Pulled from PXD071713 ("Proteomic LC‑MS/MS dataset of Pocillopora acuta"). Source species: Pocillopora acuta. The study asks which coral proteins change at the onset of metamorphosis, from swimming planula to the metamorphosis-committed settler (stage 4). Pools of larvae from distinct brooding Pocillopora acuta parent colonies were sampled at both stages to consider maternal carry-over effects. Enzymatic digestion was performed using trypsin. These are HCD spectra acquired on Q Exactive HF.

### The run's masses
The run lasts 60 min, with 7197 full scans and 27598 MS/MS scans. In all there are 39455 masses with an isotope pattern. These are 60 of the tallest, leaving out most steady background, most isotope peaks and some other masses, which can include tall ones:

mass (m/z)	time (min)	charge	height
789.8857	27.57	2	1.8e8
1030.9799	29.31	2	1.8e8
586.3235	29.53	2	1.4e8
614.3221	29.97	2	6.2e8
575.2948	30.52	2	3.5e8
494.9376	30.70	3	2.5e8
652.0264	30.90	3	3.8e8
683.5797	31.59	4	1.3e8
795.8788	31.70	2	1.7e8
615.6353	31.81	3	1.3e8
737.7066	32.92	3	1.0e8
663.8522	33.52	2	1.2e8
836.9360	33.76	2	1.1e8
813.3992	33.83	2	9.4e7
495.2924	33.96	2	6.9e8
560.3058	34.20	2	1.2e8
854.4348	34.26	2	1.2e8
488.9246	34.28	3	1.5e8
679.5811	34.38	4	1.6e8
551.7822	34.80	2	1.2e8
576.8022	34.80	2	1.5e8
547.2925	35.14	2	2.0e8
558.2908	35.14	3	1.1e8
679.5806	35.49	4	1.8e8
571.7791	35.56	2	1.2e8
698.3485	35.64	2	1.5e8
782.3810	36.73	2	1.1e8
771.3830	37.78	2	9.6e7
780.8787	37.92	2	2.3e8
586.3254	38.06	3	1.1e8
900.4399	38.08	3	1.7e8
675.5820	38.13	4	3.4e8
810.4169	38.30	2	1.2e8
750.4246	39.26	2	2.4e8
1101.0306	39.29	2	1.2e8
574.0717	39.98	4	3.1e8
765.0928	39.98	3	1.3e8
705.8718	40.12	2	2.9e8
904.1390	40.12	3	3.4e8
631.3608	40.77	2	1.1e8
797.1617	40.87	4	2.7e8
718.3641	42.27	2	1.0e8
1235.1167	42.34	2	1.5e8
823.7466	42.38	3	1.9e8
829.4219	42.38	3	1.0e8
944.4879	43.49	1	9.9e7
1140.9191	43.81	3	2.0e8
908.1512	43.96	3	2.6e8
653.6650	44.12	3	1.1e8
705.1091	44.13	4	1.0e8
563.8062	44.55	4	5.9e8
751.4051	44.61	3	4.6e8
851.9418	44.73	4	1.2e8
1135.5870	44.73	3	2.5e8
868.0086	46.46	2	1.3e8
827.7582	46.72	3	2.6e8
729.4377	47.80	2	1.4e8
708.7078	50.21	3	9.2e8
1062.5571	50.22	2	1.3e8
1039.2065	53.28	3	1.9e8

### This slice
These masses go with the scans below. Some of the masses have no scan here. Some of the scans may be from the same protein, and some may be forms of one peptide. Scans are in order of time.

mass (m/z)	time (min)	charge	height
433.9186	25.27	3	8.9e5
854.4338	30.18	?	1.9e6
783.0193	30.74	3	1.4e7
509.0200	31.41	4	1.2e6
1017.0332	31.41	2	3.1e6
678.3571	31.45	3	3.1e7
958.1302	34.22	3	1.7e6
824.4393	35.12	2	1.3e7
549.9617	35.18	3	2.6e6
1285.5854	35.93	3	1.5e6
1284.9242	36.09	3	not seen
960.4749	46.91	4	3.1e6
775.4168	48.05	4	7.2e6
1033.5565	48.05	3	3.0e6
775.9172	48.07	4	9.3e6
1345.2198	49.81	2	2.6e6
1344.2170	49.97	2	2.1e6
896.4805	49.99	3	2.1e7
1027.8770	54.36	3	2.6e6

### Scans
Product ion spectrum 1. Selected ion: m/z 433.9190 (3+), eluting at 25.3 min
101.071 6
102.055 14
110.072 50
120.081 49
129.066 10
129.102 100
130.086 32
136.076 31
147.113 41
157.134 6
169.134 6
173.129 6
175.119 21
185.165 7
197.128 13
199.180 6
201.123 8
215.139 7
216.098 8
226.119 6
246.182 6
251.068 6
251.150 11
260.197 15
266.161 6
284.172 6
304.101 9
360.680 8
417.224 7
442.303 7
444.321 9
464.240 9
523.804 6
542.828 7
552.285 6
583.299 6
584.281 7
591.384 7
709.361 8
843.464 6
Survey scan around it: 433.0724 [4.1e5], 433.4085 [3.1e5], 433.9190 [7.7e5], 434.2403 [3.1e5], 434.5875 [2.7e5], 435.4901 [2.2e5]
Annotated peaks:
129.102 y1-H2O+
110.072 imm H
120.081 imm F
147.113 y1+
130.086 y1-NH3+
260.197 y2+
464.240 b8++
444.321 y4+
709.361 b6+
216.098 b2+
591.384 y5+
542.828 y9++
843.464 y7+
Interpretation: TNKLDHFAIIK, probability 0.99
From: Large ribosomal subunit protein uL23 N-terminal domain-containing protein (pdam_00014180, A0A3M6V529, Pocillopora damicornis)

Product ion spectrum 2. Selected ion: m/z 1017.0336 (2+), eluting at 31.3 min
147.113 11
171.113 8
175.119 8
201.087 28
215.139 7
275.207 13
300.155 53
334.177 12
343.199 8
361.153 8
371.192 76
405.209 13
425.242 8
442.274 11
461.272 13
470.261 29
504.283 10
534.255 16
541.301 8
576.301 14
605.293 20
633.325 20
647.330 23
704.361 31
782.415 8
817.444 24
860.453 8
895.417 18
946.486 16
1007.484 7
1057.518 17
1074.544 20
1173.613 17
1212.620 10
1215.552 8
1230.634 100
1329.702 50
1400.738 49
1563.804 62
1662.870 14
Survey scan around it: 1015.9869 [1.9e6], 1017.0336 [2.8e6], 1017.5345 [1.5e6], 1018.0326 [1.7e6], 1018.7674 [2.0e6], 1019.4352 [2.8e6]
Annotated peaks:
1230.634 y12+
371.192 b4+
1563.804 y15+
300.155 b3+
1329.702 y13+
1400.738 y14+
704.361 b7+
470.261 b5+
201.087 b2+
817.444 y8+
647.330 y6+
1074.544 y10+
633.325 b6+
1057.518 y10-NH3+
1173.613 y11+
946.486 y9+
1662.870 y16+
576.301 y5+
461.272 y4+
275.207 y2+
334.177 int AVY
147.113 y1+
1212.620 y12-H2O+
171.113 int VA
343.199 a4+
860.453 b9+
Interpretation: AEVAVYAVGVQEGLADADKK, probability 0.99
From: Uncharacterized protein (PMEA_00030605, A0AAU9XTS5, Pocillopora meandrina)

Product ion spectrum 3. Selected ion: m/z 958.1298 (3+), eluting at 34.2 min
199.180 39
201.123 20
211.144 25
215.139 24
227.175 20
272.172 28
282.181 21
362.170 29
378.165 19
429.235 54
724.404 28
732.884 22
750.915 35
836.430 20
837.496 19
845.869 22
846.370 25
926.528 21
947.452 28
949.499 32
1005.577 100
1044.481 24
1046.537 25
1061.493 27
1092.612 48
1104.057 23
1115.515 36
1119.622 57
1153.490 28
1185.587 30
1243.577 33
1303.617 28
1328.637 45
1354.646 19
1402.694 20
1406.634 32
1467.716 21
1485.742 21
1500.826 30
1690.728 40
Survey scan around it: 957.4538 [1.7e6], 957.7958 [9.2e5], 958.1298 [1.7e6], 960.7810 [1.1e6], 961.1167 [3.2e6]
Annotated peaks:
1005.577 y9+
1092.612 y10+
1328.637 y24++
1185.587 y21++
724.404 y6+
1046.537 y19++
215.139 b2+
1104.057 y20++
282.181 int PAI
837.496 y7+
Interpretation: TLDGNYDSNSRVDNNLSPAISVSYLR isolated at M+2, probability 0.85; alternatively TLDGN[Deamidated]YDSNSRVDNNLSPAISVSYLR isolated at M+1, probability 0.05
From: Uncharacterized protein (PMEA_00030605, A0AAU9XTS5, Pocillopora meandrina)

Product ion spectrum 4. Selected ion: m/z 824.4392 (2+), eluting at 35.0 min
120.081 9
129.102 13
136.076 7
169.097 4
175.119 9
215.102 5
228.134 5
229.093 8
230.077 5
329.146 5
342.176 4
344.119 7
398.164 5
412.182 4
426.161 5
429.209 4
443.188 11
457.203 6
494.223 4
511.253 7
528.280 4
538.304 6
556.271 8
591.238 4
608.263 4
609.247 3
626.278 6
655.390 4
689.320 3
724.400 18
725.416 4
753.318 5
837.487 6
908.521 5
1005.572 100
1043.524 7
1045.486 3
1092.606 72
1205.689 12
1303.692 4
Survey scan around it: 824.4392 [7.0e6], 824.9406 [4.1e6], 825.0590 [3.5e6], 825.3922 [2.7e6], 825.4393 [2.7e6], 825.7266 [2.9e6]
Annotated peaks:
1005.572 y9+
1092.606 y10+
724.400 y6+
1205.689 y11+
443.188 b4+
175.119 y1+
556.271 b5+
229.093 int NN
344.119 int DNN
136.076 imm Y
457.203 int DNNL
626.278 b6-NH3+
837.487 y7+
538.304 y4+
329.146 b3+
908.521 y8+
230.077 int DN
426.161 b4-NH3+
215.102 b2+
228.134 int NL
528.280 a5+
169.097 int PA
429.209 int NNLS
342.176 int NNL
Interpretation: VDNNLSPAISVSYLR, probability 0.99
From: Uncharacterized protein (PMEA_00030605, A0AAU9XTS5, Pocillopora meandrina)

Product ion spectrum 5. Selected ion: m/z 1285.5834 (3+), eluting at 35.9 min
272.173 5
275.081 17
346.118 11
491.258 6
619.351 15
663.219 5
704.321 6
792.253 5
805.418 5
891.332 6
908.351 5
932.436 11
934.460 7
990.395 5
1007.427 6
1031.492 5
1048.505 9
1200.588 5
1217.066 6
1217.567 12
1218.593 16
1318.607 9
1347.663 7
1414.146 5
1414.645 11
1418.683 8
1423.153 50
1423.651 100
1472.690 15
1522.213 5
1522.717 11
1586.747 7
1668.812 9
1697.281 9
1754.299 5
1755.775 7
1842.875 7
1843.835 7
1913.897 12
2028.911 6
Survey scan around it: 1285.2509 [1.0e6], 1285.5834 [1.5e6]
Annotated peaks:
1423.651 y26++ iso1
1423.153 y26++
275.081 b2+
1218.593 y11+
619.351 y5+
1472.690 y27++
1217.567 b11+
1913.897 y18+
1414.645 y26-NH3++
1522.717 y28++ iso1
346.118 b3+
1048.505 y9+
1668.812 y15+
1418.683 y13+
1347.663 y12+
1842.875 y17+
1586.747 y29++
934.460 y8+
891.332 b8-NH3+
491.258 y4+
1217.066 y22++
2028.911 y19+
704.321 int PLSDYQ
1007.427 b9+
1031.492 y9-NH3+
792.253 b7-NH3+
1200.588 y11-H2O+
1522.213 y28++
990.395 b9-NH3+
908.351 b8+
1414.146 y26-H2O++
663.219 b6-NH3+
805.418 y7+
Interpretation: NC[Carbamidomethyl]ANGYEVVPLSDYQLDASSSYAEGINEADKTQSR isolated at M+3, probability 0.99
From: Uncharacterized protein (PMEA_00030605, A0AAU9XTS5, Pocillopora meandrina)

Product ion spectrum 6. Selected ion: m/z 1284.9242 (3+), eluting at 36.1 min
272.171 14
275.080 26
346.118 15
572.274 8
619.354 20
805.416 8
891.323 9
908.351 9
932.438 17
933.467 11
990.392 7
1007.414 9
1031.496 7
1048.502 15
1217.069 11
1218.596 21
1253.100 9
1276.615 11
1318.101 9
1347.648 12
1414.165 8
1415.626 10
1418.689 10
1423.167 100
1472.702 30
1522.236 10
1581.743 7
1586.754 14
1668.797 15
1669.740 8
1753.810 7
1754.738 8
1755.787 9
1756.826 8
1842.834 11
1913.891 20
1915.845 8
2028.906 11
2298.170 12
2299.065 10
Annotated peaks:
1423.167 y26++
1472.702 y27++
275.080 b2+
1218.596 y11+
1913.891 y18+
619.354 y5+
1048.502 y9+
1668.797 y15+
346.118 b3+
1586.754 y29++
1347.648 y12+
1217.069 y22++
1842.834 y17+
2028.906 y19+
1522.236 y28++
1418.689 y13+
1007.414 b9+
1318.101 y24++
1755.787 y16+
891.323 b8-NH3+
908.351 b8+
805.416 y7+
1414.165 y26-H2O++
1753.810 y32++
990.392 b9-NH3+
1581.743 y14+
Interpretation: NC[Carbamidomethyl]ANGYEVVPLSDYQLDASSSYAEGINEADKTQSR isolated at M+1, probability 0.99
From: Uncharacterized protein (PMEA_00030605, A0AAU9XTS5, Pocillopora meandrina)

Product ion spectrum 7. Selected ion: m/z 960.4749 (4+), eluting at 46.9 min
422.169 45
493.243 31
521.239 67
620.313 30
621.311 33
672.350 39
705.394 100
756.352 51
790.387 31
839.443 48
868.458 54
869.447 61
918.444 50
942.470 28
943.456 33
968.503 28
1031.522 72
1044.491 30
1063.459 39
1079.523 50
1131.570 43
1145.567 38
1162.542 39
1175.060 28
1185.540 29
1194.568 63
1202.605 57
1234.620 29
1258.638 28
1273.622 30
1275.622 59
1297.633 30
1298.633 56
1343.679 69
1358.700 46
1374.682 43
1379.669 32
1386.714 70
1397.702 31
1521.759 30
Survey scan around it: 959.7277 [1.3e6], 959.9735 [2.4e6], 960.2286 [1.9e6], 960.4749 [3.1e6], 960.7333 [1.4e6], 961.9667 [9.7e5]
Annotated peaks:
705.394 y6+
1031.522 b8+
1386.714 b12+
1194.568 y9+
1298.633 b11-NH3+
868.458 y7+
918.444 b7+
1145.567 b9+
621.311 b10-NH3++
1379.669 y11+
790.387 b6+
1258.638 b10+
Interpretation: DRNQYLQLNLGAPTTIGMIETQGQYYYPNFVTK isolated at M+2, probability 0.50; alternatively DRNQYLQLNLGAPTTIGMIETQ[Deamidated]GQYYYPNFVTK isolated at M+1, probability 0.35
From: Uncharacterized protein (PMEA_00030605, A0AAU9XTS5, Pocillopora meandrina)

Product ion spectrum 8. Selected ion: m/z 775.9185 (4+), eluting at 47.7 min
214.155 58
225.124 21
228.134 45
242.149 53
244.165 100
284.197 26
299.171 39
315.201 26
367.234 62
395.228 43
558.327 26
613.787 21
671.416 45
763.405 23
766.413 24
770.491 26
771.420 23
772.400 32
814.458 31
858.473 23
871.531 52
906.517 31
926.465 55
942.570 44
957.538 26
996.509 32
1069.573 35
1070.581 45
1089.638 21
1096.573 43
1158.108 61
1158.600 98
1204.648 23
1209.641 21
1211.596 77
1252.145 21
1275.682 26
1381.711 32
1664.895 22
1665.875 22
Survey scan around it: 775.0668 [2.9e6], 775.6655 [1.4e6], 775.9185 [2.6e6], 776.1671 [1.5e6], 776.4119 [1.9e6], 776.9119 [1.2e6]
Annotated peaks:
244.165 y2+
1158.600 y21++ iso1
1158.108 y21++
214.155 a2+
242.149 b2+
871.531 y8+
671.416 y6+
1070.581 b11+ iso1
942.570 y9+
395.228 b4-NH3+
299.171 b3+
1069.573 b11+
772.400 y21+++
996.509 b19-H2O++
1275.682 y12+
315.201 y3+
558.327 y5+
770.491 y7+
284.197 int LGI
1204.648 y11+
1664.895 y15+
1252.145 y23++
1089.638 y10+
225.124 b2-NH3+
Interpretation: QLGIIASTPTSEHVFELADFATVLKDAPK isolated at M+2, probability 0.99
From: Uncharacterized protein (PMEA_00030605, A0AAU9XTS5, Pocillopora meandrina)

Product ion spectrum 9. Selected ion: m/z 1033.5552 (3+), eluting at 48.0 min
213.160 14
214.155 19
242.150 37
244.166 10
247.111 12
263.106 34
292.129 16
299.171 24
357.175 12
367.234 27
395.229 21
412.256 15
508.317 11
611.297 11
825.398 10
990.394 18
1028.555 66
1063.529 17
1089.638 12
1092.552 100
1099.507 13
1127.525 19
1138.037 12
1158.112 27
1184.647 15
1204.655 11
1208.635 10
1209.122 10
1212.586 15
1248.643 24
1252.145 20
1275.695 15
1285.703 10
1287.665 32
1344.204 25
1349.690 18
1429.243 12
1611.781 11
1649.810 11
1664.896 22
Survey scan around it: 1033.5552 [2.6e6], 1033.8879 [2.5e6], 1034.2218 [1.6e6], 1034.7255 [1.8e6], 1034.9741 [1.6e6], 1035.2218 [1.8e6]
Annotated peaks:
242.150 b2+
1287.665 y24++
1158.112 y21++
1344.204 y25++
299.171 b3+
1664.896 y15+
395.229 b4-NH3+
1252.145 y23++
214.155 a2+
1275.695 y12+
412.256 b4+
1089.638 y10+
357.175 int ASTP
1429.243 y27++
508.317 b5-NH3+
1204.655 y11+
1208.635 y22++
244.166 y2+
Interpretation: QLGIIASTPTSEHVFELADFATVLKDAPK, probability 0.90
From: Uncharacterized protein (PMEA_00030605, A0AAU9XTS5, Pocillopora meandrina)

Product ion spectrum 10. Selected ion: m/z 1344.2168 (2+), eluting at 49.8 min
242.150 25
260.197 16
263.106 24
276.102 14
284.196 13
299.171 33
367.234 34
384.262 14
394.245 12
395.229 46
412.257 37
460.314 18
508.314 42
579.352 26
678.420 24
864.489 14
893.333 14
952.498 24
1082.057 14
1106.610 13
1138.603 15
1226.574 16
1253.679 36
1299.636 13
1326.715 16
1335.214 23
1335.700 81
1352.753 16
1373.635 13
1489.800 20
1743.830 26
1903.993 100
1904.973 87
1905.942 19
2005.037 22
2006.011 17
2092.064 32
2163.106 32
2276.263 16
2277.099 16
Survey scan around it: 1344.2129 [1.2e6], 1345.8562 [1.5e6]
Relative to scan 9, the neutral mass is about 411.22 Da lighter. The peaks in common include scan 9's b2+, b3+ and b4+. Shifted by that mass, divided by the ion's charge: scan 9's y10+ to 678.420 (y6+ here), y12+ to 864.489 (y8+ here), y15+ to 1253.679 (y11+ here), y21++ to 952.498 (y17++ here), y24++ to 1082.057 (y20++ here).
Annotated peaks:
1903.993 y17+
1335.700 b13+
395.229 b4-NH3+
508.314 b5-NH3+
412.257 b4+
1253.679 y11+
299.171 b3+
2092.064 y19+
2163.106 y20+
579.352 b6-NH3+
242.150 b2+
952.498 y17++
678.420 y6+
1335.214 p-H2O++
2005.037 y18+
1489.800 y13+
460.314 y4+
1352.753 y12+
260.197 y2+
1138.603 y21++
384.262 a4+
864.489 y8+
1082.057 y20++
1106.610 y10+
284.196 int LGI
394.245 b4-H2O+
Interpretation: QLGIIASTPTSEHVFELADFATVLK, probability 0.99
From: Uncharacterized protein (PMEA_00030605, A0AAU9XTS5, Pocillopora meandrina)

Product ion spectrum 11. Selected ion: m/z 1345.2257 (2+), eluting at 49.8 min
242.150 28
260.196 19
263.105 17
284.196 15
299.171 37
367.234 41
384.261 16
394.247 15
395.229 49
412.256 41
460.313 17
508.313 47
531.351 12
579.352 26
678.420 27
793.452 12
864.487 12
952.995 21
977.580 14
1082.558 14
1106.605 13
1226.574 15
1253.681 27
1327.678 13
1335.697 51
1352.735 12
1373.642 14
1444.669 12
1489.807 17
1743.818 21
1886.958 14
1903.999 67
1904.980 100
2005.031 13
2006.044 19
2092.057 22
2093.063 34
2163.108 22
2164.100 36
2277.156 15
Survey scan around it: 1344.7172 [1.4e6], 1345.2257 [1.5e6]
Annotated peaks:
1903.999 y17+
1335.697 b13+
395.229 b4-NH3+
508.313 b5-NH3+
412.256 b4+
299.171 b3+
2164.100 y20+ iso1
2093.063 y19+ iso1
242.150 b2+
678.420 y6+
1253.681 y11+
579.352 b6-NH3+
2163.108 y20+
2092.057 y19+
2006.044 y18+ iso1
260.196 y2+
1489.807 y13+
263.105 int DF
460.313 y4+
384.261 a4+
284.196 int LGI
394.247 b4-H2O+
977.580 y9+
1886.958 y17-NH3+
2005.031 y18+
1106.605 y10+
1352.735 y12+
864.487 y8+
793.452 y7+
531.351 y5+
Interpretation: QLGIIASTPTSEHVFELADFATVLK isolated at M+2, probability 0.99
From: Uncharacterized protein (PMEA_00030605, A0AAU9XTS5, Pocillopora meandrina)

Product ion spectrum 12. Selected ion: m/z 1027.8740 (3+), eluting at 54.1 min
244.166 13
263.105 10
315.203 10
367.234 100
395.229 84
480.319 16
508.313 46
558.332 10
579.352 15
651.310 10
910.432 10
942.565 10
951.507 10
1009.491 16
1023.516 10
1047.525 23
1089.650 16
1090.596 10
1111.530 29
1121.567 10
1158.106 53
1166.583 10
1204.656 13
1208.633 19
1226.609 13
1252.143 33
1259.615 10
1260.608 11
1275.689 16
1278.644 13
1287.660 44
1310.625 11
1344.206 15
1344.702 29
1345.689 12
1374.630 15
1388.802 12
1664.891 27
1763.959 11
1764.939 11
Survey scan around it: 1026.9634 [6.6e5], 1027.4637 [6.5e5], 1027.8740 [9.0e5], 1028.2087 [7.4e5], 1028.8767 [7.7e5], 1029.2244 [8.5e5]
Against scan 9, this peptide measures about 17.04 Da lighter. Shared peaks include that scan's y11+, y12+, y15+, y21++, y22++, y23++, y24++ and y25++.
Annotated peaks:
367.234 a4+
395.229 b4+
1158.106 y21++
508.313 b5+
1287.660 y24++
1252.143 y23++
1344.702 y25++ iso1
1664.891 y15+
1208.633 y22++
1275.689 y12+
480.319 a5+
1344.206 y25++
579.352 b6+
1204.656 y11+
244.166 y2+
1278.644 y24-H2O++
1763.959 y16+
651.310 int PTSEHV
263.105 int DF
558.332 y5+
942.565 y9+
315.203 y3+
Interpretation: [Gln->pyro-Glu]-QLGIIASTPTSEHVFELADFATVLKDAPK, probability 0.99
From: Uncharacterized protein (PMEA_00030605, A0AAU9XTS5, Pocillopora meandrina)

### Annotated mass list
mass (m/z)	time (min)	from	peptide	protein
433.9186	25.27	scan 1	TNKLDHFAIIK	Large ribosomal subunit protein uL23 N-terminal domain-containing protein (A0A3M6V529)
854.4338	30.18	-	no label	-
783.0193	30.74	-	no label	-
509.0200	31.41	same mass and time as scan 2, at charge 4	AEVAVYAVGVQEGLADADKK	Uncharacterized protein (A0AAU9XTS5)
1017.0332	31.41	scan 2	AEVAVYAVGVQEGLADADKK	Uncharacterized protein (A0AAU9XTS5)
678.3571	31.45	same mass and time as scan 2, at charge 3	AEVAVYAVGVQEGLADADKK	Uncharacterized protein (A0AAU9XTS5)
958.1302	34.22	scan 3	TLDGNYDSNSRVDNNLSPAISVSYLR isolated at M+2	Uncharacterized protein (A0AAU9XTS5)
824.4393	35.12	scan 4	VDNNLSPAISVSYLR	Uncharacterized protein (A0AAU9XTS5)
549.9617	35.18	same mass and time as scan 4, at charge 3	VDNNLSPAISVSYLR	Uncharacterized protein (A0AAU9XTS5)
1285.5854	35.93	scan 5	NC[Carbamidomethyl]ANGYEVVPLSDYQLDASSSYAEGINEADKTQSR isolated at M+3	Uncharacterized protein (A0AAU9XTS5)
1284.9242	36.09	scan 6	NC[Carbamidomethyl]ANGYEVVPLSDYQLDASSSYAEGINEADKTQSR isolated at M+1	Uncharacterized protein (A0AAU9XTS5)
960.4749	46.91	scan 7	DRNQYLQLNLGAPTTIGMIETQGQYYYPNFVTK isolated at M+2 (uncertain)	Uncharacterized protein (A0AAU9XTS5)
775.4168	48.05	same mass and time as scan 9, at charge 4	QLGIIASTPTSEHVFELADFATVLKDAPK	Uncharacterized protein (A0AAU9XTS5)
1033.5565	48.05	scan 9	QLGIIASTPTSEHVFELADFATVLKDAPK	Uncharacterized protein (A0AAU9XTS5)
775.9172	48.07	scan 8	QLGIIASTPTSEHVFELADFATVLKDAPK isolated at M+2	Uncharacterized protein (A0AAU9XTS5)
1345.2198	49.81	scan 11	QLGIIASTPTSEHVFELADFATVLK isolated at M+2	Uncharacterized protein (A0AAU9XTS5)
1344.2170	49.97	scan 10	QLGIIASTPTSEHVFELADFATVLK	Uncharacterized protein (A0AAU9XTS5)
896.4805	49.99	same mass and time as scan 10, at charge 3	QLGIIASTPTSEHVFELADFATVLK	Uncharacterized protein (A0AAU9XTS5)
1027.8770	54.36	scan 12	[Gln->pyro-Glu]-QLGIIASTPTSEHVFELADFATVLKDAPK	Uncharacterized protein (A0AAU9XTS5)

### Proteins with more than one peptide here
- Scans 2, 3, 4, 5, 6, 7, 8, 9, 10, 11 and 12: 7 peptides of Uncharacterized protein (PMEA_00030605, A0AAU9XTS5, Pocillopora meandrina). These scans cover residues 446-465, 470-498, 668-702, 732-764 and 782-807 of its 880 residues.